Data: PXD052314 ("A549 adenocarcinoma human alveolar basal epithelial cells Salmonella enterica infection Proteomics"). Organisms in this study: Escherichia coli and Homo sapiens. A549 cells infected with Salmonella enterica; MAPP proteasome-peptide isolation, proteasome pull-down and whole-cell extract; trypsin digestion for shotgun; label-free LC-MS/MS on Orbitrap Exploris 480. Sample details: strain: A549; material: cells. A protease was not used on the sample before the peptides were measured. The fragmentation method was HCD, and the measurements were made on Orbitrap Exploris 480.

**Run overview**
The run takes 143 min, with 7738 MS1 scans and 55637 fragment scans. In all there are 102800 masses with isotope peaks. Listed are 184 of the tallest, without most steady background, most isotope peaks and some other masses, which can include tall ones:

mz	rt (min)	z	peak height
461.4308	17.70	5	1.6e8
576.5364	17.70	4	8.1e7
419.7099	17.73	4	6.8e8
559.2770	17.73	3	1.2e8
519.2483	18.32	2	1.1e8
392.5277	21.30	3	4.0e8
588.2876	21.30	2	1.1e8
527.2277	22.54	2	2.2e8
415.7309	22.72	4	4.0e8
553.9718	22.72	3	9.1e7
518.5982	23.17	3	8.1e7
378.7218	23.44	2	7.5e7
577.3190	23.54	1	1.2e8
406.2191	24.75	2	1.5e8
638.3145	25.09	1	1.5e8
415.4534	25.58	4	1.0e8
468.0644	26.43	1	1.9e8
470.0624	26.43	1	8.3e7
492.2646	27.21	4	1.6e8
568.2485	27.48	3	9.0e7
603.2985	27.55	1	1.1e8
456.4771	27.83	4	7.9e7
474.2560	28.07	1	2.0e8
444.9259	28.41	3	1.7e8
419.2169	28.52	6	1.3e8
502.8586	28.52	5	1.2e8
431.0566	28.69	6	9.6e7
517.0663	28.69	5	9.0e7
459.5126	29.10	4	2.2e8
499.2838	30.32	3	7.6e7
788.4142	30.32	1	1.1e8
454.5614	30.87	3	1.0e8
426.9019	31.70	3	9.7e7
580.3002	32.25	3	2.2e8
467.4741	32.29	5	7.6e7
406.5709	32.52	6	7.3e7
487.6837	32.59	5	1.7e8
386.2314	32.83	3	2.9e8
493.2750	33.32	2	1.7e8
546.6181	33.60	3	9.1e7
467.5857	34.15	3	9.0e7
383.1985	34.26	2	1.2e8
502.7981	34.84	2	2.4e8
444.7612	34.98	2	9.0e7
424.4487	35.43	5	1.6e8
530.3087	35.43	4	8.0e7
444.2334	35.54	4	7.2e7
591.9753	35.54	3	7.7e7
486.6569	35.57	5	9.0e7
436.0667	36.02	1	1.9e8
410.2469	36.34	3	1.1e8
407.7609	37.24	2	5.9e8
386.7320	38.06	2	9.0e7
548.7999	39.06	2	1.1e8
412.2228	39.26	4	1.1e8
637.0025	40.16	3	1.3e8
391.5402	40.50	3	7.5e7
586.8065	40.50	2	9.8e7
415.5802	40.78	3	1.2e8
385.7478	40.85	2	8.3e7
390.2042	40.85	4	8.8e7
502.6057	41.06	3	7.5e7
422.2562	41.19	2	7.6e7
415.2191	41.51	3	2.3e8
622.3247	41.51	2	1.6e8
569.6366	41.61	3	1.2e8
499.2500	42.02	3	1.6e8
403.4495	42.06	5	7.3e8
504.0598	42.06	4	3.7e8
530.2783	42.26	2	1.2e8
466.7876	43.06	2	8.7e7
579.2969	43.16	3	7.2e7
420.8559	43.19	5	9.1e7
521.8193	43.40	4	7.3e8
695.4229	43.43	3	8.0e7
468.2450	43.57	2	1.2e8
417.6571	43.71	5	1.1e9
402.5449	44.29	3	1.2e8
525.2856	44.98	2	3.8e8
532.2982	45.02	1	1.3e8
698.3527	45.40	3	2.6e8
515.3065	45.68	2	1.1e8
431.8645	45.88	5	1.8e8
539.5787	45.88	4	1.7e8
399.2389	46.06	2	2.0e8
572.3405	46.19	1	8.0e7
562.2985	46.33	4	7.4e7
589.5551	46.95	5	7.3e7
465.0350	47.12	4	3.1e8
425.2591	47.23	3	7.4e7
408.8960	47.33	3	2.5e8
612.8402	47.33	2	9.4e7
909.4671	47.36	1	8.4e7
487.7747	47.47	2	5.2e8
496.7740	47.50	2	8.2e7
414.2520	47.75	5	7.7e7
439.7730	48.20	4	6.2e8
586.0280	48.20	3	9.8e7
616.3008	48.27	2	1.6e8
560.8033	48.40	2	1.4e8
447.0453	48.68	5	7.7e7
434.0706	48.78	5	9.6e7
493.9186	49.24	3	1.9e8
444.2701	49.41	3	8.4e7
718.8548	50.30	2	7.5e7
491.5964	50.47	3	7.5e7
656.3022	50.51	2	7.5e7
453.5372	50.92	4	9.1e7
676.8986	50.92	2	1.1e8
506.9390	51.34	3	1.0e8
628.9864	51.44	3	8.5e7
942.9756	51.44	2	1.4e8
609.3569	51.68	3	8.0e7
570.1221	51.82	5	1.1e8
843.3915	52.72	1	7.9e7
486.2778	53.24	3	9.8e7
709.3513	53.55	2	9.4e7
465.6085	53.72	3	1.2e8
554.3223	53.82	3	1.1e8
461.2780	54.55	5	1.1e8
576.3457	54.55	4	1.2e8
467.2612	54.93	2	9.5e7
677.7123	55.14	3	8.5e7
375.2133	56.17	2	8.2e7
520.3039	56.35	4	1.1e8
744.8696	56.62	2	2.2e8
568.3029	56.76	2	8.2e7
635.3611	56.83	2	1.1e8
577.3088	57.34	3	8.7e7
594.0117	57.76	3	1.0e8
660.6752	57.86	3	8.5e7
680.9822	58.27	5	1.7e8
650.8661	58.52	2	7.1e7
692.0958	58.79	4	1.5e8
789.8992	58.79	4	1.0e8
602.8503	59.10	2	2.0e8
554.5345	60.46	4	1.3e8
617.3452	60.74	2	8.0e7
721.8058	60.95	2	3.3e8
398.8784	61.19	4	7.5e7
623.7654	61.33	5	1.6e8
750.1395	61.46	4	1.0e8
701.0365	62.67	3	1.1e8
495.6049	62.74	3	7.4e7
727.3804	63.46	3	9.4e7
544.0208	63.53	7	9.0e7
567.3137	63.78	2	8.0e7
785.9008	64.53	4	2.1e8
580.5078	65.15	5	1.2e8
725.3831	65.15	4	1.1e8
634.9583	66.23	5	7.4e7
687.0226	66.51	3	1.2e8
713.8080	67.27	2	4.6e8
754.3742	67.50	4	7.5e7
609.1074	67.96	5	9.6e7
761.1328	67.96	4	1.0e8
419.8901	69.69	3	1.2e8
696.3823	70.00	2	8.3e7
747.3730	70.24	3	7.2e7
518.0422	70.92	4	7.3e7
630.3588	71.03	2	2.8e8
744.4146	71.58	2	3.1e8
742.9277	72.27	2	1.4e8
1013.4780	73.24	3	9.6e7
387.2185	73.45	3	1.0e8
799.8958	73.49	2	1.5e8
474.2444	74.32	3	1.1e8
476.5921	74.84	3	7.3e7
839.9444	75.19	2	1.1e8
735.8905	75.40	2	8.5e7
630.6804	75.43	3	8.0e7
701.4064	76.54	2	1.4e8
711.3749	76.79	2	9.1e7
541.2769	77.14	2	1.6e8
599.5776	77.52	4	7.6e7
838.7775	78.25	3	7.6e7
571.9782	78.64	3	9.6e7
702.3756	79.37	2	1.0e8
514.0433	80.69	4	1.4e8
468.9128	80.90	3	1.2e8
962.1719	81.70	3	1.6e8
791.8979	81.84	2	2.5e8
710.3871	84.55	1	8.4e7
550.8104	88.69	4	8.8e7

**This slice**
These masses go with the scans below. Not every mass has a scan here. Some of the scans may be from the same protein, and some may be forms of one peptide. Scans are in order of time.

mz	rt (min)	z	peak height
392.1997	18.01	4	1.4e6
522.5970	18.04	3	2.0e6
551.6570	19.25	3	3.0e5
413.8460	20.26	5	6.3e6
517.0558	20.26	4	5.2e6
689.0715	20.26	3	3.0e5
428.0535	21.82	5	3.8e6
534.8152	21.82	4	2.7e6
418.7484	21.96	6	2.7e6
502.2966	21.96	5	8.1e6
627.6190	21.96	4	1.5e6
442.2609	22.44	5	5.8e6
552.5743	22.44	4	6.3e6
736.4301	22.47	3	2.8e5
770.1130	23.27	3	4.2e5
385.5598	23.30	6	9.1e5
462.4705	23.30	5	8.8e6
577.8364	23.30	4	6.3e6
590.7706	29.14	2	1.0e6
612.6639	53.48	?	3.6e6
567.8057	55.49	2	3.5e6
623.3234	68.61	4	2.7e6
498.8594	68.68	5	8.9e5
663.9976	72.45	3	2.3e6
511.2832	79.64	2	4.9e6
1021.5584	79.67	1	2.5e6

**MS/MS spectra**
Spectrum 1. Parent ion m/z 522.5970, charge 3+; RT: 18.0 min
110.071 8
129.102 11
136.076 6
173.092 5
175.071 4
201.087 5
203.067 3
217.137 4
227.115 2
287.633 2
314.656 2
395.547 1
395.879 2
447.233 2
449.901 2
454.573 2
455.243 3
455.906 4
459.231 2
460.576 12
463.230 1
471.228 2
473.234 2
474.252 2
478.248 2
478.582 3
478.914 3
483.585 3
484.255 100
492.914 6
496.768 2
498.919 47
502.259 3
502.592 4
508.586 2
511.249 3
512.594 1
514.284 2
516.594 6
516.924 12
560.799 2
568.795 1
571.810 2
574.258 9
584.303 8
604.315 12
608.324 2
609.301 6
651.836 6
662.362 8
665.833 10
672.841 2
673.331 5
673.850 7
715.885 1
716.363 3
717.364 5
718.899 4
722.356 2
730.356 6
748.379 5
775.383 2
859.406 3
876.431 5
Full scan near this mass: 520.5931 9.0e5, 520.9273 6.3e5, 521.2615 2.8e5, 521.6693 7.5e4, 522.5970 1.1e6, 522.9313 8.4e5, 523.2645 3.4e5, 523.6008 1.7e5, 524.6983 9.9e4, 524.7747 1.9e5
Top candidate: DSRSQVQRARYEA (high, 99%)
Peak labels: 136.08 (Imm-Y), 175.07 (a2), 201.09 (y2-H2O), 203.07 (b2), 287.63 (b5²⁺), 447.23 (y7²⁺), 455.24 (y11³⁺), 459.23 (int(SRSQ)), 484.26 (y12³⁺), 496.77 (y8²⁺), 516.59 (parent-H2O³⁺), 516.92 (parent-NH3³⁺), 560.80 (y9²⁺), 574.26 (b5), 584.30 (b10-NH3²⁺), 604.32 (y10²⁺), 609.30 (y5), 665.83 (b11-NH3²⁺), 673.33 (b6), 673.85 (y11-NH3²⁺), 717.36 (y12-NH3²⁺), 730.36 (b12-NH3²⁺), 748.38 (y6-NH3), 876.43 (y7-NH3)

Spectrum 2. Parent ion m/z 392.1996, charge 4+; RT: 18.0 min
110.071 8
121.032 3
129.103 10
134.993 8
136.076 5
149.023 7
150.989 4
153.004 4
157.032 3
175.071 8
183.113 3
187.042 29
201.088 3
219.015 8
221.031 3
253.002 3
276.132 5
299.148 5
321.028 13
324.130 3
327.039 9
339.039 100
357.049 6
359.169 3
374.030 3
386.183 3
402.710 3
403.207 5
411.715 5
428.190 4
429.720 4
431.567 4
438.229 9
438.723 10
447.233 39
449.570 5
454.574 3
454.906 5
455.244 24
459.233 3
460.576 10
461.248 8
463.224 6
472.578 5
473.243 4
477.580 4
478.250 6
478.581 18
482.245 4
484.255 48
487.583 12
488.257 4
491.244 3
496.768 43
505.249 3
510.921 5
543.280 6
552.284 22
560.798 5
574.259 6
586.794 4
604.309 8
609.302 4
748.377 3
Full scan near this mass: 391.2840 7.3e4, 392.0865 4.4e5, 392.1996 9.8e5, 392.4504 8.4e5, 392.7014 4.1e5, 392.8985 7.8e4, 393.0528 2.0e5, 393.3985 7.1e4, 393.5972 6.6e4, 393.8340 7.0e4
Same neutral mass as scan 1, in a different charge state and at about the same time. Recurring here: scan 1's b5, y5, y7²⁺, y8²⁺, y9²⁺, y10²⁺, y11³⁺ and y12³⁺.
Top candidate: DSRSQVQRARYEA (high, 99%)
Peak labels: 136.08 (Imm-Y), 175.07 (a2), 201.09 (y2-H2O), 359.17 (b3), 403.21 (y10³⁺), 428.19 (b4-H2O), 438.23 (y7-H2O²⁺), 438.72 (y7-NH3²⁺), 447.23 (y7²⁺), 455.24 (y11³⁺), 459.23 (int(SRSQ)), 484.26 (y12³⁺), 488.26 (y8-NH3²⁺), 496.77 (y8²⁺), 552.28 (y9-NH3²⁺), 560.80 (y9²⁺), 574.26 (b5), 604.31 (y10²⁺), 609.30 (y5), 748.38 (y6-NH3)

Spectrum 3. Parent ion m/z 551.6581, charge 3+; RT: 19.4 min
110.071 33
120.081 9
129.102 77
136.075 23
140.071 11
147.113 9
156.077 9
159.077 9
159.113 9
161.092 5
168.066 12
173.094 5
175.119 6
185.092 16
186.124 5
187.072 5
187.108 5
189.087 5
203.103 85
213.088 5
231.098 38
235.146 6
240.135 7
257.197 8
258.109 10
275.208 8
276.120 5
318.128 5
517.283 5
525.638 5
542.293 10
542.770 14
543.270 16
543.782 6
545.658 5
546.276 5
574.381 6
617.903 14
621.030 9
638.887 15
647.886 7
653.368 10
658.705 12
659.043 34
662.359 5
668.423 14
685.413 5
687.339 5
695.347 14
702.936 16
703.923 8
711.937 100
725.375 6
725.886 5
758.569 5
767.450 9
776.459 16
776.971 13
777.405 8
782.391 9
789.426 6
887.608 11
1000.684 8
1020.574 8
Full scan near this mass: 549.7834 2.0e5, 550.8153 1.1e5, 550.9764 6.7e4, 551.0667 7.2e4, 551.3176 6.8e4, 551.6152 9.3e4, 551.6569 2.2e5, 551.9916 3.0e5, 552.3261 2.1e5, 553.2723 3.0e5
Top candidate: TESTSFLEKKVKKK (high, 99%)
Peak labels: 120.08 (Imm-F), 129.10 (y1-H2O), 147.11 (y1), 161.09 (int(ST-CO)), 189.09 (int(ST)), 203.10 (a2), 213.09 (b2-H2O), 231.10 (b2), 257.20 (y2-H2O), 258.11 (int(STS-H2O)), 275.21 (y2), 276.12 (int(STS)), 318.13 (b3), 545.66 (parent-H2O³⁺), 574.38 (y9²⁺), 617.90 (y10²⁺), 668.42 (y11²⁺), 702.94 (y12-H2O²⁺), 711.94 (y12²⁺), 758.57 (y6), 767.45 (y13-H2O²⁺), 776.46 (y13²⁺), 887.61 (y7), 1000.68 (y8)

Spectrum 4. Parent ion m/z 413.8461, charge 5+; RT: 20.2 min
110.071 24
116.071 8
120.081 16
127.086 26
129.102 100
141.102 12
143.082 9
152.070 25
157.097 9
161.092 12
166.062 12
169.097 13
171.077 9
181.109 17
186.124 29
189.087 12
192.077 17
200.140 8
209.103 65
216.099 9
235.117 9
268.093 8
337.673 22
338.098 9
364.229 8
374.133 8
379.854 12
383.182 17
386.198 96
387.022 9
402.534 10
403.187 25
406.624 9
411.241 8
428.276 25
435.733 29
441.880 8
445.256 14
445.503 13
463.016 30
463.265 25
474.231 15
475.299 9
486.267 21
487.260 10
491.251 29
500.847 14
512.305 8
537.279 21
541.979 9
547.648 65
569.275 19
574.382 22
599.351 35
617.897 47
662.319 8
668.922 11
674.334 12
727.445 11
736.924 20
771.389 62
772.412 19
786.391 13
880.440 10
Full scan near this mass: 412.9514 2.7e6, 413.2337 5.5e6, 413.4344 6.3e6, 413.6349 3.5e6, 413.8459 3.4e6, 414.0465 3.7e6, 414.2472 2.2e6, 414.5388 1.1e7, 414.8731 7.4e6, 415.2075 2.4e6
Top candidate: GVKQTESTSFLEKKVKKK (low, 60%) or something else (low, 40%)
Peak labels: 120.08 (Imm-F), 129.10 (a2), 157.10 (b2), 500.85 (y8²⁺), 574.38 (y9²⁺), 617.90 (y10²⁺)

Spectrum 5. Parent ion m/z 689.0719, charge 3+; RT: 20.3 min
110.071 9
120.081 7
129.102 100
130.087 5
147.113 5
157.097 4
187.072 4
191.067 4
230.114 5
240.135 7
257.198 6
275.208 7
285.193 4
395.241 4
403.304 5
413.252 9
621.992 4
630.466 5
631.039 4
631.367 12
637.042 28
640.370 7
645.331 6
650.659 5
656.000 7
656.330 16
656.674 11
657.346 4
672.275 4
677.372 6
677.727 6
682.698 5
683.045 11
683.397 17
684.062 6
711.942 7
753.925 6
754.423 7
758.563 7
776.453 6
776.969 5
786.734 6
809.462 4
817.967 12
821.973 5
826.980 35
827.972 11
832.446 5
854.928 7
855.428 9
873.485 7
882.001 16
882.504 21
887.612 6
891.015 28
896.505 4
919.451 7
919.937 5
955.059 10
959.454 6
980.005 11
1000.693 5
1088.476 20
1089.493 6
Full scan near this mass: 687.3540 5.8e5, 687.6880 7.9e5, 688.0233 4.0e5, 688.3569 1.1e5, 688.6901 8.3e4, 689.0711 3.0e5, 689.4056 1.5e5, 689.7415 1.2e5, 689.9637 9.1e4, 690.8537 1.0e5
Relative to scan 3, the neutral mass is about 412.24 Da heavier. Recurring here: that scan's y1, y2, y6, y7, y8, y12²⁺ and y13²⁺.
Top candidate: GVKQTESTSFLEKKVKKK (high, 99%)
Peak labels: 120.08 (Imm-F), 129.10 (a2), 130.09 (y1-NH3), 147.11 (y1), 157.10 (b2), 230.11 (int(QT)), 257.20 (a3), 275.21 (y2), 285.19 (b3), 395.24 (b4-H2O), 403.30 (y3), 413.25 (b4), 630.47 (y5), 637.04 (y16³⁺), 645.33 (b12-H2O²⁺), 683.40 (parent-NH3³⁺), 711.94 (y12²⁺), 758.56 (y6), 776.45 (y13²⁺), 826.98 (y14²⁺), 882.00 (y15-H2O²⁺), 882.50 (y15-NH3²⁺), 887.61 (y7), 891.02 (y15²⁺), 955.06 (y16²⁺), 1000.69 (y8)

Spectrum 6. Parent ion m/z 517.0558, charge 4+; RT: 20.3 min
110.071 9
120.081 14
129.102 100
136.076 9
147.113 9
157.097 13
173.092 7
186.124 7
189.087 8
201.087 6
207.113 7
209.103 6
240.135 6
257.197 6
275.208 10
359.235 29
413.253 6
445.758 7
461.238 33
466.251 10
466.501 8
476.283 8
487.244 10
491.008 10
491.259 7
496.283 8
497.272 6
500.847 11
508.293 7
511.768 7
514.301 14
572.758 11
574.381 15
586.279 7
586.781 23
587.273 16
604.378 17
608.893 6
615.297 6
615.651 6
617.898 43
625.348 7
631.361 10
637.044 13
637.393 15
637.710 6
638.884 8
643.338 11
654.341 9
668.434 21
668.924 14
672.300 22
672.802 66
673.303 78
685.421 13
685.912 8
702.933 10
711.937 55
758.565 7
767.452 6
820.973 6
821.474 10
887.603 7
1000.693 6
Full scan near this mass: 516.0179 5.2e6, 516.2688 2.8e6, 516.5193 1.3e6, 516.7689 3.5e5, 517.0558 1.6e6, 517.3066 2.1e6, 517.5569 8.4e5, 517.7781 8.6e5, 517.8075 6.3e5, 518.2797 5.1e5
Same neutral mass as scan 5, in a different charge state and at about the same time. The peaks in common include that scan's b4, y1, y2, y6, y7, y8, y12²⁺ and y16³⁺.
Top candidate: GVKQTESTSFLEKKVKKK (high, 99%)
Peak labels: 120.08 (Imm-F), 129.10 (a2), 147.11 (y1), 157.10 (b2), 189.09 (int(ST)), 257.20 (a3), 275.21 (y2), 413.25 (b4), 496.28 (b5-H2O), 497.27 (b5-NH3), 500.85 (y8²⁺), 514.30 (b5), 574.38 (y9²⁺), 608.89 (y10-H2O²⁺), 617.90 (y10²⁺), 637.04 (y16³⁺), 643.34 (b6), 702.93 (y12-H2O²⁺), 711.94 (y12²⁺), 758.57 (y6), 767.45 (y13-H2O²⁺), 887.60 (y7), 1000.69 (y8)

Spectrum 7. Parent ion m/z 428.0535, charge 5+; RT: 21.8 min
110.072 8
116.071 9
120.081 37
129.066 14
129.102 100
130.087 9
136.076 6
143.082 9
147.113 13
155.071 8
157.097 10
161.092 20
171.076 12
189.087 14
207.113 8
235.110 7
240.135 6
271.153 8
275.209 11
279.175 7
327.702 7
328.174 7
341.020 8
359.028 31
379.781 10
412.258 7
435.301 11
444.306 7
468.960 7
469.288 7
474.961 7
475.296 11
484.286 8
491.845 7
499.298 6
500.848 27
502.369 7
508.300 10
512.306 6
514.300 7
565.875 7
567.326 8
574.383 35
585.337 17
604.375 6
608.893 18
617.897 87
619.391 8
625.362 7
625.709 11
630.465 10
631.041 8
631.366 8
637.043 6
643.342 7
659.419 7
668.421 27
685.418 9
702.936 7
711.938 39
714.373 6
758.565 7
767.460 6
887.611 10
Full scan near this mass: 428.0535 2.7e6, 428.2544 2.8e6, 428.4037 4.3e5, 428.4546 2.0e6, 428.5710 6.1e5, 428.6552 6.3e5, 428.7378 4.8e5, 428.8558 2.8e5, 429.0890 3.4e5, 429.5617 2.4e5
Compared with scan 6, this peptide measures about 71.04 Da heavier. Recurring here: that scan's y2, y6, y7, y8²⁺, y9²⁺, y10²⁺, y12²⁺ and y16³⁺. Shifted by that mass: scan 6's b4 to 484.29 (b5 here), b5 to 585.34 (b6 here), b6 to 714.37 (b7 here).
Top candidate: AGVKQTESTSFLEKKVKKK (high, 99%)
Peak labels: 120.08 (Imm-F), 129.07 (b2), 129.10 (y1-H2O), 130.09 (y1-NH3), 147.11 (y1), 157.10 (int(GV)), 161.09 (int(ST-CO)), 171.08 (int(ST-H2O)), 189.09 (int(ST)), 207.11 (int(SF-CO)), 235.11 (int(SF)), 275.21 (y2), 379.78 (y6²⁺), 435.30 (y7-H2O²⁺), 444.31 (y7²⁺), 474.96 (y12³⁺), 475.30 (y12³⁺ 13C), 484.29 (b5), 491.85 (y8-H2O²⁺), 500.85 (y8²⁺), 502.37 (y4), 565.88 (y9-NH3²⁺), 567.33 (b6-H2O), 574.38 (y9²⁺), 585.34 (b6), 608.89 (y10-H2O²⁺), 617.90 (y10²⁺), 630.47 (y5), 637.04 (y16³⁺), 659.42 (y11-H2O²⁺), 668.42 (y11²⁺), 702.94 (y12-H2O²⁺), 711.94 (y12²⁺), 714.37 (b7), 758.57 (y6), 767.46 (y13-H2O²⁺), 887.61 (y7)

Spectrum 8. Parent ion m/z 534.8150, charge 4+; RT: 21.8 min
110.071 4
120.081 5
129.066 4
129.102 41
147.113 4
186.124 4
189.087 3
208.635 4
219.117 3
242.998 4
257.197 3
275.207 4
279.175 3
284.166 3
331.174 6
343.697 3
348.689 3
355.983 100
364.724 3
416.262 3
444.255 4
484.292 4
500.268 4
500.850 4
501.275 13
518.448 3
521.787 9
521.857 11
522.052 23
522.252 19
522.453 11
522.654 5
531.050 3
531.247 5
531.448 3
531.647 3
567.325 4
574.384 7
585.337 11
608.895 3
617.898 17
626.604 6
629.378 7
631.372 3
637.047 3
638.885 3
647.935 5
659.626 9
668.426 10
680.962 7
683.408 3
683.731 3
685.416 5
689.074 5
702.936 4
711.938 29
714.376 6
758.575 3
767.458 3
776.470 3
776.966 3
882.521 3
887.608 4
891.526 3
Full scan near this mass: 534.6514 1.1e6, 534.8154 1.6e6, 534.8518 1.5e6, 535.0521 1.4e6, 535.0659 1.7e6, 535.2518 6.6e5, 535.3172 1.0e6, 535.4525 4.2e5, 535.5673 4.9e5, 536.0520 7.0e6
The same neutral mass as scan 7, in a different charge state and at about the same time. Recurring here: scan 7's y6, y7, y8²⁺, y9²⁺, y10²⁺, y11²⁺, y12²⁺ and y16³⁺.
Top candidate: AGVKQTESTSFLEKKVKKK (high, 99%)
Peak labels: 120.08 (Imm-F), 129.07 (b2), 129.10 (y1-H2O), 147.11 (y1), 257.20 (y2-H2O), 275.21 (y2), 284.17 (b6-H2O²⁺), 348.69 (b7-H2O²⁺), 484.29 (b5), 500.85 (y8²⁺), 567.33 (b6-H2O), 574.38 (y9²⁺), 585.34 (b6), 608.90 (y10-H2O²⁺), 617.90 (y10²⁺), 637.05 (y16³⁺), 668.43 (y11²⁺), 689.07 (y18³⁺), 702.94 (y12-H2O²⁺), 711.94 (y12²⁺), 714.38 (b7), 758.58 (y6), 767.46 (y13-H2O²⁺), 776.47 (y13²⁺), 776.97 (y13²⁺ 13C), 887.61 (y7)

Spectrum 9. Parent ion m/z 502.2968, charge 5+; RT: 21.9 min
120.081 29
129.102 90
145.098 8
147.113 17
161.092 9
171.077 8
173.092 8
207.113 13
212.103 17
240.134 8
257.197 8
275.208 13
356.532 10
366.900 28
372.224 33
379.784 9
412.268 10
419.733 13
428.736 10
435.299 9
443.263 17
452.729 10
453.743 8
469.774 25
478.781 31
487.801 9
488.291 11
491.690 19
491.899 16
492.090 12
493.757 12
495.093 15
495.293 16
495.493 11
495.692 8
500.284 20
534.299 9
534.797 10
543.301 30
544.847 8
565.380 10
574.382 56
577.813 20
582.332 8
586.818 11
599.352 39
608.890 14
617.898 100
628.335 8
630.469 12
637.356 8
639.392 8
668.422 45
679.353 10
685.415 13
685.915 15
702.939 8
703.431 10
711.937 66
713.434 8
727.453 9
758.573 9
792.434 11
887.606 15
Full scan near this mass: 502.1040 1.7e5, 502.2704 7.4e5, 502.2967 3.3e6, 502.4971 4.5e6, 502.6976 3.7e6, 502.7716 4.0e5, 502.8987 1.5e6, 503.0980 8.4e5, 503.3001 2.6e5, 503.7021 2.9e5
Against scan 7, the neutral mass is about 371.22 Da heavier. The peaks in common include that scan's y2, y5, y6²⁺, y7, y9²⁺, y10²⁺, y11²⁺ and y12²⁺. Moved by the same mass: scan 7's b2 to 500.28 (b6 here).
Top candidate: KATAAGVKQTESTSFLEKKVKKK (high, 99%)
Peak labels: 120.08 (Imm-F), 129.10 (y1-H2O), 145.10 (int(AT-CO)), 147.11 (y1), 173.09 (int(AT)), 257.20 (y2-H2O), 275.21 (y2), 372.22 (b4), 379.78 (y6²⁺), 412.27 (y10³⁺), 435.30 (y7-H2O²⁺), 443.26 (b5), 469.77 (b10-H2O²⁺), 478.78 (b10²⁺), 500.28 (b6), 534.30 (b11-H2O²⁺), 534.80 (b11-H2O²⁺ 13C), 543.30 (b11²⁺), 565.38 (y9-H2O²⁺), 574.38 (y9²⁺), 577.81 (b12-H2O²⁺), 586.82 (b12²⁺), 599.35 (b7), 608.89 (y10-H2O²⁺), 617.90 (y10²⁺), 628.34 (b13-H2O²⁺), 630.47 (y5), 668.42 (y11²⁺), 702.94 (y12-H2O²⁺), 703.43 (y12-NH3²⁺), 711.94 (y12²⁺), 727.45 (b8), 887.61 (y7)

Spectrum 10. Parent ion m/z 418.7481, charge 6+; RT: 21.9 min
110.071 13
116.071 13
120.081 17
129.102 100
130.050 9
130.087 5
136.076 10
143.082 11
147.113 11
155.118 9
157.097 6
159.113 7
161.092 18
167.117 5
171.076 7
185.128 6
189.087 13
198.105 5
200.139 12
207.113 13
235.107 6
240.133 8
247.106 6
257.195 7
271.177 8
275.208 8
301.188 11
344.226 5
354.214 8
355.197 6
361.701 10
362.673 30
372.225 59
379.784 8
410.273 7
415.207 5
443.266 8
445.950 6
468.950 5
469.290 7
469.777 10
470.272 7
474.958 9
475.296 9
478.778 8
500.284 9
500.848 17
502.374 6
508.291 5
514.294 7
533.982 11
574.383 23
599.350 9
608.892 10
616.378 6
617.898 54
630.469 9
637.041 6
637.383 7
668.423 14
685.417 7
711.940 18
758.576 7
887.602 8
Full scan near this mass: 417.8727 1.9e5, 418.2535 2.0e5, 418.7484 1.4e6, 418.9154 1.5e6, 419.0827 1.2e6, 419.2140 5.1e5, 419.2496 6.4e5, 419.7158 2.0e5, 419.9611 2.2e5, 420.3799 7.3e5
Same neutral mass as scan 9, in a different charge state and at about the same time. Shared peaks include that scan's y2, y5, y6²⁺, y7, y9²⁺, y10²⁺, y11²⁺ and y12²⁺.
Top candidate: KATAAGVKQTESTSFLEKKVKKK (high, 99%)
Peak labels: 120.08 (Imm-F), 129.10 (y1-H2O), 130.09 (y1-NH3), 143.08 (int(AA)), 147.11 (y1), 157.10 (int(GV)), 161.09 (int(ST-CO)), 171.08 (int(ST-H2O)), 189.09 (int(ST)), 200.14 (b2), 207.11 (int(SF-CO)), 235.11 (int(SF)), 257.20 (y2-H2O), 275.21 (y2), 301.19 (b3), 354.21 (b4-H2O), 355.20 (b4-NH3), 372.23 (b4), 379.78 (y6²⁺), 443.27 (b5), 445.95 (y11³⁺), 469.78 (b10-H2O²⁺), 470.27 (b10-NH3²⁺), 474.96 (y12³⁺), 475.30 (y12³⁺ 13C), 478.78 (b10²⁺), 500.28 (b6), 500.85 (y8²⁺), 502.37 (y4), 574.38 (y9²⁺), 599.35 (b7), 608.89 (y10-H2O²⁺), 617.90 (y10²⁺), 630.47 (y5), 637.04 (y16³⁺), 668.42 (y11²⁺), 711.94 (y12²⁺), 887.60 (y7)

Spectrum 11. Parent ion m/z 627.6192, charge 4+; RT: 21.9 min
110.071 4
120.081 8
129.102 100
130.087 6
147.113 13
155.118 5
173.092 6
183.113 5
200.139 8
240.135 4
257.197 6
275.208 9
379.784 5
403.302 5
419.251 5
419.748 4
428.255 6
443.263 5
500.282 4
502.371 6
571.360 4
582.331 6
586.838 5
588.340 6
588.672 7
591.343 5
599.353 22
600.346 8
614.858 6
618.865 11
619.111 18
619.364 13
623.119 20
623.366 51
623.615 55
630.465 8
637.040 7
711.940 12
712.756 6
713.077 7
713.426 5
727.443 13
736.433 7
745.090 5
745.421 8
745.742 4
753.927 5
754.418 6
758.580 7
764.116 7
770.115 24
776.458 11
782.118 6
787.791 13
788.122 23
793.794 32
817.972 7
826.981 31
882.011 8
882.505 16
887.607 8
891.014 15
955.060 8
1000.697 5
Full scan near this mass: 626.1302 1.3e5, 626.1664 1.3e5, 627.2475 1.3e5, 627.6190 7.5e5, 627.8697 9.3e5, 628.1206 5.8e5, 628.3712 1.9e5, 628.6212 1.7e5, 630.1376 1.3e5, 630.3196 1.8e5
Same neutral mass as scan 9, in a different charge state and at about the same time. The peaks in common include scan 9's b7, b8, y1, y2, y5, y6²⁺, y7 and y12²⁺.
Top candidate: KATAAGVKQTESTSFLEKKVKKK (high, 99%)
Peak labels: 120.08 (Imm-F), 129.10 (y1-H2O), 130.09 (y1-NH3), 147.11 (y1), 173.09 (int(AT)), 183.11 (b2-NH3), 200.14 (b2), 257.20 (y2-H2O), 275.21 (y2), 379.78 (y6²⁺), 403.30 (y3), 419.25 (b9-H2O²⁺), 419.75 (b9-NH3²⁺), 428.26 (b9²⁺), 443.26 (b5), 500.28 (b6), 502.37 (y4), 571.36 (a7), 582.33 (b7-NH3), 599.35 (b7), 623.12 (parent-H2O⁴⁺), 623.37 (parent-NH3⁴⁺), 623.62 (parent-NH3⁴⁺ 13C), 630.47 (y5), 637.04 (y16³⁺), 711.94 (y12²⁺), 712.76 (y19³⁺), 727.44 (b8), 736.43 (y20³⁺), 745.09 (b21³⁺), 745.42 (b21³⁺ 13C), 770.12 (y21³⁺), 776.46 (y13²⁺), 787.79 (b22³⁺), 788.12 (b22³⁺ 13C), 793.79 (y22³⁺), 817.97 (y14-H2O²⁺), 826.98 (y14²⁺), 882.01 (y15-H2O²⁺), 882.51 (y15-NH3²⁺), 887.61 (y7), 891.01 (y15²⁺), 955.06 (y16²⁺), 1000.70 (y8)

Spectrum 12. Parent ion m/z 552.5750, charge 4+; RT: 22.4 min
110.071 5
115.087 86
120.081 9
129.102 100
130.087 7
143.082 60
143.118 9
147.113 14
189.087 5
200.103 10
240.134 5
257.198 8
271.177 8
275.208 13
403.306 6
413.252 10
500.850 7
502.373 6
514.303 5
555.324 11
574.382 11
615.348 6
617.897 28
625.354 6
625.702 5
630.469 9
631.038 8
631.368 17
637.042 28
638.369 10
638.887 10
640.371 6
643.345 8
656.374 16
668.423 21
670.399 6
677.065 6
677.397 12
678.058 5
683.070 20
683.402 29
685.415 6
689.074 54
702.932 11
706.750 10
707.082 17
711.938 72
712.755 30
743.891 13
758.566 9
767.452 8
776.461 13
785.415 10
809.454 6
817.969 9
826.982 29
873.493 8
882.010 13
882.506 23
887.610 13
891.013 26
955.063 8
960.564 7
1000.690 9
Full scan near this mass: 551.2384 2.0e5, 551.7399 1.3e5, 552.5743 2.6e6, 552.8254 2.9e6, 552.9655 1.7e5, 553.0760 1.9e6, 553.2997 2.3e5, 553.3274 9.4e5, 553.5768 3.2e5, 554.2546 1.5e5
Relative to scan 7, the neutral mass is about 71.04 Da heavier. The peaks in common include that scan's y6, y7, y8²⁺, y9²⁺, y10²⁺, y11²⁺, y12²⁺ and y16³⁺. Moved by the same mass: scan 7's b2 to 200.10 (b3 here), b5 to 555.32 (b6 here), b6 to 656.37 (b7 here), b7 to 785.42 (b8 here).
Top candidate: AAGVKQTESTSFLEKKVKKK (high, 99%)
Peak labels: 115.09 (a2), 120.08 (Imm-F), 129.10 (y1-H2O), 130.09 (y1-NH3), 143.08 (b2), 147.11 (y1), 189.09 (int(ST)), 200.10 (b3), 257.20 (y2-H2O), 275.21 (y2), 403.31 (y3), 413.25 (int(GVKQ)), 500.85 (y8²⁺), 502.37 (y4), 555.32 (b6), 574.38 (y9²⁺), 617.90 (y10²⁺), 630.47 (y5), 637.04 (y16³⁺), 638.37 (b7-H2O), 656.37 (b7), 668.42 (y11²⁺), 689.07 (y18³⁺), 702.93 (y12-H2O²⁺), 711.94 (y12²⁺), 712.76 (y19³⁺), 758.57 (y6), 767.45 (y13-H2O²⁺), 776.46 (y13²⁺), 785.42 (b8), 826.98 (y14²⁺), 882.01 (y15-H2O²⁺), 882.51 (y15-NH3²⁺), 887.61 (y7), 891.01 (y15²⁺), 955.06 (y16²⁺), 1000.69 (y8)

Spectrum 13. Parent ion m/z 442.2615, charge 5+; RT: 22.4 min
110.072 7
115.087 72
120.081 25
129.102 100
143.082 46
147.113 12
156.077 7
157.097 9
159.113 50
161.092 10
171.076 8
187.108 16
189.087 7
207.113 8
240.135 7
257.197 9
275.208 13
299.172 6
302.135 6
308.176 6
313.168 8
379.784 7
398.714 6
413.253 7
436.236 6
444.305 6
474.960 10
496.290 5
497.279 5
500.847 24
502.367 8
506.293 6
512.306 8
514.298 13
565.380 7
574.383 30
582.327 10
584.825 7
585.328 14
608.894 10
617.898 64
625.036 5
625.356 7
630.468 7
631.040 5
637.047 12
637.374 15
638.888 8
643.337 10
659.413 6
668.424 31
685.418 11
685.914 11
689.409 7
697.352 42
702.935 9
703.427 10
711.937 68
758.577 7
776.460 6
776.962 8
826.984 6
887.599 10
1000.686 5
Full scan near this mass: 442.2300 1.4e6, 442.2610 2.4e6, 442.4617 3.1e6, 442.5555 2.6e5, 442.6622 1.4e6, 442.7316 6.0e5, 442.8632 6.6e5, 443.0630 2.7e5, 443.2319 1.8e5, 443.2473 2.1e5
Same neutral mass as scan 12, in a different charge state and at about the same time. Shared peaks include scan 12's y8²⁺, y9²⁺, y10²⁺, y11²⁺, y12²⁺, y13²⁺, y14²⁺ and y16³⁺.
Top candidate: AAGVKQTESTSFLEKKVKKK (high, 99%)
Peak labels: 115.09 (a2), 120.08 (Imm-F), 129.10 (y1-H2O), 143.08 (b2), 147.11 (y1), 157.10 (int(GV)), 161.09 (int(ST-CO)), 171.08 (int(ST-H2O)), 189.09 (int(ST)), 257.20 (y2-H2O), 275.21 (y2), 299.17 (b4), 379.78 (y6²⁺), 413.25 (int(GVKQ)), 444.31 (y7²⁺), 474.96 (y12³⁺), 500.85 (y8²⁺), 502.37 (y4), 565.38 (y9-H2O²⁺), 574.38 (y9²⁺), 608.89 (y10-H2O²⁺), 617.90 (y10²⁺), 630.47 (y5), 637.05 (y16³⁺), 659.41 (y11-H2O²⁺), 668.42 (y11²⁺), 702.94 (y12-H2O²⁺), 703.43 (y12-NH3²⁺), 711.94 (y12²⁺), 776.46 (y13²⁺), 776.96 (y13²⁺ 13C), 826.98 (y14²⁺), 887.60 (y7), 1000.69 (y8)

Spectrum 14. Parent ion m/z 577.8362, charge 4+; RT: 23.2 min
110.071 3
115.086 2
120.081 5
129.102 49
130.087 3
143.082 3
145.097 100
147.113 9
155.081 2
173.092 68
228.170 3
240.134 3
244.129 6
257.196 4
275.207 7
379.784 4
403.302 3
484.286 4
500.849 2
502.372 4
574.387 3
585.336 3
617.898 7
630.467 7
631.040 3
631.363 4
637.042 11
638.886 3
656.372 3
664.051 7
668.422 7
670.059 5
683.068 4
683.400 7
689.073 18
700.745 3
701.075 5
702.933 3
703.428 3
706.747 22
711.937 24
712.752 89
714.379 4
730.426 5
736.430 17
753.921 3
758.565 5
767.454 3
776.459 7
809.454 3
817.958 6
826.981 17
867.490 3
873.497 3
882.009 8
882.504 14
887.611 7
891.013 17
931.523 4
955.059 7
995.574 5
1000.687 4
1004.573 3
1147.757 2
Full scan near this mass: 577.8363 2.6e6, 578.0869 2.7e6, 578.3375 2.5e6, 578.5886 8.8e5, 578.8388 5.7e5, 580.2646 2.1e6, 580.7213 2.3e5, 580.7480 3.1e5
Compared with scan 13, this peptide measures about 101.04 Da heavier. Shared peaks include scan 13's y8²⁺, y9²⁺, y10²⁺, y11²⁺, y12²⁺, y13²⁺, y14²⁺ and y16³⁺. Moved by the same mass: that scan's b2 to 244.13 (b3 here).
Top candidate: TAAGVKQTESTSFLEKKVKKK (high, 99%)
Peak labels: 115.09 (int(AA-CO)), 120.08 (Imm-F), 129.10 (y1-H2O), 130.09 (y1-NH3), 143.08 (int(AA)), 145.10 (a2), 147.11 (y1), 155.08 (b2-H2O), 173.09 (b2), 228.17 (int(VK)), 244.13 (b3), 257.20 (y2-H2O), 275.21 (y2), 379.78 (y6²⁺), 403.30 (y3), 500.85 (y8²⁺), 502.37 (y4), 574.39 (y9²⁺), 617.90 (y10²⁺), 630.47 (y5), 637.04 (y16³⁺), 656.37 (b7), 668.42 (y11²⁺), 670.06 (y17³⁺), 689.07 (y18³⁺), 702.93 (y12-H2O²⁺), 703.43 (y12-NH3²⁺), 711.94 (y12²⁺), 712.75 (y19³⁺), 736.43 (y20³⁺), 758.57 (y6), 767.45 (y13-H2O²⁺), 776.46 (y13²⁺), 826.98 (y14²⁺), 882.01 (y15-H2O²⁺), 882.50 (y15-NH3²⁺), 887.61 (y7), 891.01 (y15²⁺), 955.06 (y16²⁺), 1000.69 (y8), 1147.76 (y9)

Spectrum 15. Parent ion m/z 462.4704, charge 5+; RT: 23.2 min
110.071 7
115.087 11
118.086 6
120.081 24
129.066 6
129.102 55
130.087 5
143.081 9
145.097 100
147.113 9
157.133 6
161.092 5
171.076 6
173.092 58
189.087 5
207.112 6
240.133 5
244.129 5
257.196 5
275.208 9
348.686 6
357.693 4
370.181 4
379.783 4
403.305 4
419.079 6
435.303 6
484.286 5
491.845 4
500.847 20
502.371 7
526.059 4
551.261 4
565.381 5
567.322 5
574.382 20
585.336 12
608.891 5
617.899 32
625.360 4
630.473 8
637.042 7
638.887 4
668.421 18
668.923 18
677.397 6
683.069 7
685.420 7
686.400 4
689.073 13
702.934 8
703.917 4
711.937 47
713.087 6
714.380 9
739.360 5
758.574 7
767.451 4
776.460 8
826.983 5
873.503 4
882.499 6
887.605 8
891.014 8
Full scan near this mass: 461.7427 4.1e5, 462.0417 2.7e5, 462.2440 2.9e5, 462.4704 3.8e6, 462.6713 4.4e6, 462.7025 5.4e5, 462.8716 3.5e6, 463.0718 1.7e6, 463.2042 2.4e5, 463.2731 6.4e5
Same neutral mass as scan 14, at another charge and at about the same time. Recurring here: that scan's y10²⁺, y11²⁺, y12²⁺, y13²⁺, y14²⁺, y15²⁺, y16³⁺ and y18³⁺.
Top candidate: TAAGVKQTESTSFLEKKVKKK (high, 99%)
Peak labels: 115.09 (int(AA-CO)), 120.08 (Imm-F), 129.07 (int(AG)), 129.10 (y1-H2O), 130.09 (y1-NH3), 143.08 (int(AA)), 145.10 (a2), 147.11 (y1), 161.09 (int(ST-CO)), 171.08 (int(ST-H2O)), 173.09 (b2), 189.09 (int(ST)), 244.13 (b3), 257.20 (y2-H2O), 275.21 (y2), 379.78 (y6²⁺), 403.31 (y3), 435.30 (y7-H2O²⁺), 491.85 (y8-H2O²⁺), 500.85 (y8²⁺), 502.37 (y4), 565.38 (y9-H2O²⁺), 574.38 (y9²⁺), 608.89 (y10-H2O²⁺), 617.90 (y10²⁺), 637.04 (y16³⁺), 668.42 (y11²⁺), 668.92 (y11²⁺ 13C), 689.07 (y18³⁺), 702.93 (y12-H2O²⁺), 711.94 (y12²⁺), 767.45 (y13-H2O²⁺), 776.46 (y13²⁺), 826.98 (y14²⁺), 882.50 (y15-NH3²⁺), 887.61 (y7), 891.01 (y15²⁺)

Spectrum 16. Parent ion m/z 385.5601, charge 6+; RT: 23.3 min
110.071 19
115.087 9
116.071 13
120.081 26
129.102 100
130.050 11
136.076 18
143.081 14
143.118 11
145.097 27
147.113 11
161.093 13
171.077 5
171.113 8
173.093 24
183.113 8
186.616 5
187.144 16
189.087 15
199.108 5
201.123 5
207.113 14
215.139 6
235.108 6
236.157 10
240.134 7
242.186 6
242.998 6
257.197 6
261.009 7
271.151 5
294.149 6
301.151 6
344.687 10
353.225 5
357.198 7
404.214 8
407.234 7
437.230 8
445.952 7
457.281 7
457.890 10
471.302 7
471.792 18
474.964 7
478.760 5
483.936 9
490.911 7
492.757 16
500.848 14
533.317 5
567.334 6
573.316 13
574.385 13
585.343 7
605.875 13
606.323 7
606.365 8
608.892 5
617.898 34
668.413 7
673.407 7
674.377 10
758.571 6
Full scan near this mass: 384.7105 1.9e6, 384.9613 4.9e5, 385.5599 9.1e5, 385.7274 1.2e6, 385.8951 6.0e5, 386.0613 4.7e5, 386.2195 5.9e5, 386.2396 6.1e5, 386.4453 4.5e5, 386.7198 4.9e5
The same neutral mass as scan 14, at another charge and at about the same time. Recurring here: scan 14's b2, y1, y6, y8²⁺, y9²⁺, y10²⁺ and y11²⁺.
Top candidate: TAAGVKQTESTSFLEKKVKKK (fairly high, 90%)
Peak labels: 120.08 (Imm-F), 129.10 (y1-H2O), 145.10 (a2), 147.11 (y1), 173.09 (b2), 257.20 (y2-H2O), 301.15 (b4), 445.95 (y11³⁺), 457.28 (int(VKQT)), 474.96 (y12³⁺), 500.85 (y8²⁺), 574.39 (y9²⁺), 608.89 (y10-H2O²⁺), 617.90 (y10²⁺), 668.41 (y11²⁺), 758.57 (y6)

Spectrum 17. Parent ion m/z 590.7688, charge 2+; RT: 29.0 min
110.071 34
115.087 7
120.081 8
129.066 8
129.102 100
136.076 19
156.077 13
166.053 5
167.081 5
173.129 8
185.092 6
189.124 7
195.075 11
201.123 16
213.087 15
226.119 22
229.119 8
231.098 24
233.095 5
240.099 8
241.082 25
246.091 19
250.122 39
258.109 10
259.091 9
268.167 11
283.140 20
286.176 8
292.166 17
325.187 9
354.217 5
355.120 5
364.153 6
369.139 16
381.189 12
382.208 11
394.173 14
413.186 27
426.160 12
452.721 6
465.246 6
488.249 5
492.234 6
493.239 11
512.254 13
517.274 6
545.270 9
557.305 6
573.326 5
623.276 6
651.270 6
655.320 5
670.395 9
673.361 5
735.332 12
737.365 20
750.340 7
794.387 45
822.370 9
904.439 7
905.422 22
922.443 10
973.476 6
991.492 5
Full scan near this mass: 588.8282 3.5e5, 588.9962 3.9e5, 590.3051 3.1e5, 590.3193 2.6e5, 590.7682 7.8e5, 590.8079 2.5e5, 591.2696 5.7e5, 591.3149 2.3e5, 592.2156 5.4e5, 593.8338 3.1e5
Top candidate: EEQGPQVYKC (high, 98%)
Peak labels: 136.08 (Imm-Y), 231.10 (a2), 233.10 (y2-NH3), 241.08 (b2-H2O), 250.12 (y2), 259.09 (b2), 283.14 (int(QGP)), 325.19 (int(PQV)), 369.14 (b3-H2O), 382.21 (int(GPQV)), 413.19 (y3), 426.16 (b4-H2O), 488.25 (int(PQVY)), 512.25 (y4), 651.27 (b6-H2O), 737.37 (y6), 750.34 (b7-H2O), 794.39 (y7), 905.42 (y8-NH3), 922.44 (y8)

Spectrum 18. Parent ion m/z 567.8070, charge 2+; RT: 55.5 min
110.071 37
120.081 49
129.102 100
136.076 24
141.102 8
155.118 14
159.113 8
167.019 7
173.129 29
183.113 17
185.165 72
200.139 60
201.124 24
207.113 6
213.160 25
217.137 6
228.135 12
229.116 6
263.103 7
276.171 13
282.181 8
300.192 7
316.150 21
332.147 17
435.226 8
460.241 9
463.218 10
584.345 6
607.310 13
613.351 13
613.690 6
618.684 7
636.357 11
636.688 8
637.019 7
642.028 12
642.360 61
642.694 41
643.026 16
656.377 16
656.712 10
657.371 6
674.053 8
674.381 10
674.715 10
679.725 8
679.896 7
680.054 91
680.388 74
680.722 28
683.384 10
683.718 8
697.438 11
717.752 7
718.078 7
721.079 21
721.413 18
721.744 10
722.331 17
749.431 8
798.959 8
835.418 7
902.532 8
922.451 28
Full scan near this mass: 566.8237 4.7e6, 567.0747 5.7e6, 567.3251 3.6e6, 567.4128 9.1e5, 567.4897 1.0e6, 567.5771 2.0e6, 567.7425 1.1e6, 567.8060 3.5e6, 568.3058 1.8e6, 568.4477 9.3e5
Top candidate: VLSIDFKPSE (high, 99%)
Peak labels: 120.08 (Imm-F), 185.17 (a2), 213.16 (b2), 282.18 (b3-H2O), 300.19 (b3), 316.15 (int(SID)), 332.15 (y3), 460.24 (y4), 463.22 (int(SIDF)), 607.31 (y5), 722.33 (y6), 835.42 (y7), 922.45 (y8)

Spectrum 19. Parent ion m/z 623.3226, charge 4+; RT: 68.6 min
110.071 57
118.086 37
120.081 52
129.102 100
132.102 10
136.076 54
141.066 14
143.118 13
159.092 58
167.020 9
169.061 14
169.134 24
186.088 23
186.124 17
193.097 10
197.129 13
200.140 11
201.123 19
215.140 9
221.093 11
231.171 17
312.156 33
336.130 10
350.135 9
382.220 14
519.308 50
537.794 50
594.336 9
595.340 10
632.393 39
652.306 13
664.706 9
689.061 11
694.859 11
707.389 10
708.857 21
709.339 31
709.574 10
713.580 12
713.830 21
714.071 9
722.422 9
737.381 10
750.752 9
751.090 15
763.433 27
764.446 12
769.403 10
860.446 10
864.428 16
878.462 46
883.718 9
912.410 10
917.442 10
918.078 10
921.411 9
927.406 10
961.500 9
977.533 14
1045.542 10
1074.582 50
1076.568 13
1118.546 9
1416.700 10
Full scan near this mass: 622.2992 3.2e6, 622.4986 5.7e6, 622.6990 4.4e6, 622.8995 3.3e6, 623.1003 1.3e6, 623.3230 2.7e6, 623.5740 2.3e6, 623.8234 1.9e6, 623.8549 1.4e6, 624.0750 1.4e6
Top candidate: ANWKYKYGYEIPVDMLCKRI (fairly high, 90%)
Peak labels: 132.10 (y1), 136.08 (Imm-Y), 159.09 (Imm-W), 169.06 (b2-NH3), 169.13 (int(PV-CO)), 186.09 (b2), 193.10 (int(YG-CO)), 197.13 (int(PV)), 200.14 (y3-NH3²⁺), 221.09 (int(YG)), 312.16 (int(PVD)), 350.14 (int(GYE)), 382.22 (y6²⁺), 519.31 (y4), 537.79 (y9²⁺), 594.34 (y10²⁺), 632.39 (y5), 652.31 (b10²⁺), 708.86 (b11²⁺), 763.43 (y6), 860.45 (y7-H2O), 864.43 (b14²⁺), 878.46 (y7), 977.53 (y8), 1074.58 (y9), 1416.70 (b11)

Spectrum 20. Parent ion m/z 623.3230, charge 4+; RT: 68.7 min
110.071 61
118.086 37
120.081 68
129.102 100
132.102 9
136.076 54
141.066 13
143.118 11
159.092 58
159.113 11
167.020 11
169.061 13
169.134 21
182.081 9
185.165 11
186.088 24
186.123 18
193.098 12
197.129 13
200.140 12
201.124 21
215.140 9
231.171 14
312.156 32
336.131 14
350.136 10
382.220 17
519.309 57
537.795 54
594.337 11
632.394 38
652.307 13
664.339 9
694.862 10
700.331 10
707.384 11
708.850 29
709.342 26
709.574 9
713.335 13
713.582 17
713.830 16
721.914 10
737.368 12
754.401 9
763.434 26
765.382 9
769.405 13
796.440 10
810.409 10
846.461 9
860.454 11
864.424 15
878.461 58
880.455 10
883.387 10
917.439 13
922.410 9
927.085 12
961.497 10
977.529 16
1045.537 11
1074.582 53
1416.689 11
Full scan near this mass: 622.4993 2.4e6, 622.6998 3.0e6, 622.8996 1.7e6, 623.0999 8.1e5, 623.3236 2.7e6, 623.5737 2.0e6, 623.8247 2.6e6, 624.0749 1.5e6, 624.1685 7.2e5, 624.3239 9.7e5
Same precursor as scan 19 and at about the same time. The peaks in common include that scan's y5, y6, y6²⁺, y7, y8, y9, y9²⁺ and y10²⁺.
Top candidate: ANWKYKYGYEIPVDMLCKRI (high, 99%)
Peak labels: 132.10 (y1), 136.08 (Imm-Y), 159.09 (Imm-W), 169.06 (b2-NH3), 169.13 (int(PV-CO)), 186.09 (b2), 197.13 (int(PV)), 200.14 (y3-NH3²⁺), 312.16 (int(PVD)), 350.14 (int(GYE)), 382.22 (y6²⁺), 519.31 (y4), 537.80 (y9²⁺), 594.34 (y10²⁺), 632.39 (y5), 652.31 (b10²⁺), 664.34 (y16³⁺), 708.85 (b11²⁺), 763.43 (y6), 860.45 (y7-H2O), 864.42 (b14²⁺), 878.46 (y7), 977.53 (y8), 1074.58 (y9), 1416.69 (b11)

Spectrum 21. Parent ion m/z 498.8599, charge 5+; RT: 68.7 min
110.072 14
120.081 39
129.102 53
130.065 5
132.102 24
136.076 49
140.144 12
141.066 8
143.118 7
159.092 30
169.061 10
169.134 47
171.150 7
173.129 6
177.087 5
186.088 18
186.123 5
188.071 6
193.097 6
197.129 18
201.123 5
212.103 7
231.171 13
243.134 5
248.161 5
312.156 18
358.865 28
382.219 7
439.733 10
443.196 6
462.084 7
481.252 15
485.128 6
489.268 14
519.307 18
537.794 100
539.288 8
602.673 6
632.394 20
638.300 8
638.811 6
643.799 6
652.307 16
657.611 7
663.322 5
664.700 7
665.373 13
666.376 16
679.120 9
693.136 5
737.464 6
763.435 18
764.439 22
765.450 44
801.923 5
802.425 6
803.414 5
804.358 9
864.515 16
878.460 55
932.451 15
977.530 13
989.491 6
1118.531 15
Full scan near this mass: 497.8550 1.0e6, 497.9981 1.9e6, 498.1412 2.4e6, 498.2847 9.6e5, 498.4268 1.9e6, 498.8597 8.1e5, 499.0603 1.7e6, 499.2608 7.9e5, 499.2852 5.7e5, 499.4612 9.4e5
The same neutral mass as scan 20, in a different charge state and at about the same time. The peaks in common include that scan's y1, y4, y5, y6, y6²⁺, y7, y8 and y9²⁺.
Top candidate: ANWKYKYGYEIPVDMLCKRI (high, 99%)
Peak labels: 132.10 (y1), 136.08 (Imm-Y), 159.09 (Imm-W), 169.06 (b2-NH3), 169.13 (int(PV-CO)), 186.09 (b2), 197.13 (int(PV)), 243.13 (int(EI)), 312.16 (int(PVD)), 358.87 (y9³⁺), 382.22 (y6²⁺), 439.73 (y7²⁺), 443.20 (int(PVDM)), 489.27 (y8²⁺), 519.31 (y4), 537.79 (y9²⁺), 632.39 (y5), 643.80 (b10-NH3²⁺), 652.31 (b10²⁺), 663.32 (b5), 763.44 (y6), 878.46 (y7), 977.53 (y8)

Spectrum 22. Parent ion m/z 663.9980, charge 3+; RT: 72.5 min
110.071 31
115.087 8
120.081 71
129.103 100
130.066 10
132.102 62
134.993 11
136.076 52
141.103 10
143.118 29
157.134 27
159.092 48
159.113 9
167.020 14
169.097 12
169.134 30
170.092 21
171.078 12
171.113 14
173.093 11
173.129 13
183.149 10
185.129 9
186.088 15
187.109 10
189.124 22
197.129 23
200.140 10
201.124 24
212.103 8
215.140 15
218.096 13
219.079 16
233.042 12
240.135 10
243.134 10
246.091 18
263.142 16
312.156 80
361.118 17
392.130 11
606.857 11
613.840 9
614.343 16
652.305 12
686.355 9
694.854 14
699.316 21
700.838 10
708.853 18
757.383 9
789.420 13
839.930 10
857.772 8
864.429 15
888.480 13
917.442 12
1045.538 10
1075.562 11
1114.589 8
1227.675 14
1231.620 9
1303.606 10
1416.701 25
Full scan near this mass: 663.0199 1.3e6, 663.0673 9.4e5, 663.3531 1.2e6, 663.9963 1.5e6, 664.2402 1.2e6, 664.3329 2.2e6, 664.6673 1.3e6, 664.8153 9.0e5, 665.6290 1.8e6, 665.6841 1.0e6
Relative to scan 19, the neutral mass is about 500.29 Da lighter. Recurring here: scan 19's b2, b10²⁺, b11, b11²⁺, b14²⁺ and y1. Moved by the same mass: scan 19's y6 to 263.14 (y2 here).
Top candidate: ANWKYKYGYEIPVDML (fairly high, 90%)
Peak labels: 132.10 (y1), 136.08 (Imm-Y), 159.09 (Imm-W), 186.09 (b2), 263.14 (y2), 312.16 (int(PVD)), 652.31 (b10²⁺), 708.85 (b11²⁺), 757.38 (b12²⁺), 864.43 (b14²⁺), 1303.61 (b10), 1416.70 (b11)

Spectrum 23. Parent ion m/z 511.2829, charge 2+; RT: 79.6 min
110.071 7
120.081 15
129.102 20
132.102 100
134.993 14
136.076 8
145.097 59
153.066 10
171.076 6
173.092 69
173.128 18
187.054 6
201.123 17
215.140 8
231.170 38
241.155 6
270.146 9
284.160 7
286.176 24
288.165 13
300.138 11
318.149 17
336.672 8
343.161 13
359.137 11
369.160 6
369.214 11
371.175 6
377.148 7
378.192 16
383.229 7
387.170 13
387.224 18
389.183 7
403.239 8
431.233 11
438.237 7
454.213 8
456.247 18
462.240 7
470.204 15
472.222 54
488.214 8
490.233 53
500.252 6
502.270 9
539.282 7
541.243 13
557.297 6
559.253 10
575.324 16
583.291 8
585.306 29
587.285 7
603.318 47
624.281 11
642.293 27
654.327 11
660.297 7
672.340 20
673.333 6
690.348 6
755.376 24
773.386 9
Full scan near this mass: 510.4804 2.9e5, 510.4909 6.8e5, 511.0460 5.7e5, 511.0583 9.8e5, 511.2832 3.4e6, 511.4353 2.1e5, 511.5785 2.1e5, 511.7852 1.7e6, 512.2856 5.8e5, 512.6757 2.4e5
Top candidate: TAITCLSTVL (high, 99%)
Peak labels: 132.10 (y1), 145.10 (a2), 173.09 (b2), 173.13 (int(LS-CO)), 201.12 (int(LS)), 215.14 (int(IT)), 231.17 (y2), 286.18 (b3), 300.14 (int(ITC-H2O)), 318.15 (int(ITC)), 369.21 (b4-H2O), 387.22 (b4), 389.18 (int(AITC)), 431.23 (int(ITCL)), 462.24 (a5), 472.22 (b5-H2O), 490.23 (b5), 575.32 (a6), 585.31 (b6-H2O), 603.32 (b6), 672.34 (b7-H2O), 690.35 (b7), 773.39 (b8-H2O)

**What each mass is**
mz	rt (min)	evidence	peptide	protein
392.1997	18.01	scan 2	DSRSQVQRARYEA	PSMA6
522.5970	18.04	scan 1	DSRSQVQRARYEA	PSMA6
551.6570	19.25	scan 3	TESTSFLEKKVKKK	PSMA6
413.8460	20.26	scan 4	GVKQTESTSFLEKKVKKK (uncertain)	PSMA6, if the peptide is right
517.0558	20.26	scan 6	GVKQTESTSFLEKKVKKK	PSMA6
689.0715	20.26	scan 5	GVKQTESTSFLEKKVKKK	PSMA6
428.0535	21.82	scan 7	AGVKQTESTSFLEKKVKKK	PSMA6
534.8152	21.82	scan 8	AGVKQTESTSFLEKKVKKK	PSMA6
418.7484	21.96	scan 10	KATAAGVKQTESTSFLEKKVKKK	PSMA6
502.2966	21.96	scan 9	KATAAGVKQTESTSFLEKKVKKK	PSMA6
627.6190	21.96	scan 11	KATAAGVKQTESTSFLEKKVKKK	PSMA6
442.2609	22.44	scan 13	AAGVKQTESTSFLEKKVKKK	PSMA6
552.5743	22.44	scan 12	AAGVKQTESTSFLEKKVKKK	PSMA6
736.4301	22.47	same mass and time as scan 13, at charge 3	AAGVKQTESTSFLEKKVKKK	PSMA6
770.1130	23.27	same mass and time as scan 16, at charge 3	TAAGVKQTESTSFLEKKVKKK	PSMA6
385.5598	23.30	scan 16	TAAGVKQTESTSFLEKKVKKK	PSMA6
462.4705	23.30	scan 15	TAAGVKQTESTSFLEKKVKKK	PSMA6
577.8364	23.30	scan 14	TAAGVKQTESTSFLEKKVKKK	PSMA6
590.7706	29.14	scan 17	EEQGPQVYKC	PSMA6
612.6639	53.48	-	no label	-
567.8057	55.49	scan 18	VLSIDFKPSE	PSMA6
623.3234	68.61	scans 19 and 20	ANWKYKYGYEIPVDMLCKRI	PSMA6
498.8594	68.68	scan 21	ANWKYKYGYEIPVDMLCKRI	PSMA6
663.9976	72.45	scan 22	ANWKYKYGYEIPVDML	PSMA6
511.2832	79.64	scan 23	TAITCLSTVL	PSMA6
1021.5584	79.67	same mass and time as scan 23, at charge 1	TAITCLSTVL	PSMA6

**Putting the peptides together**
- Scans 1, 2, 3, 5, 6, 7, 8, 9, 10, 11, 12, 13, 14, 15, 16, 17, 18, 19, 20, 21, 22 and 23: 12 peptides of Proteasome subunit alpha type-6 (PSMA6, P60900). These scans cover residues 86-118, 145-154, 164-186 and 197-214 of its 246 residues. Scan 4 may belong here too.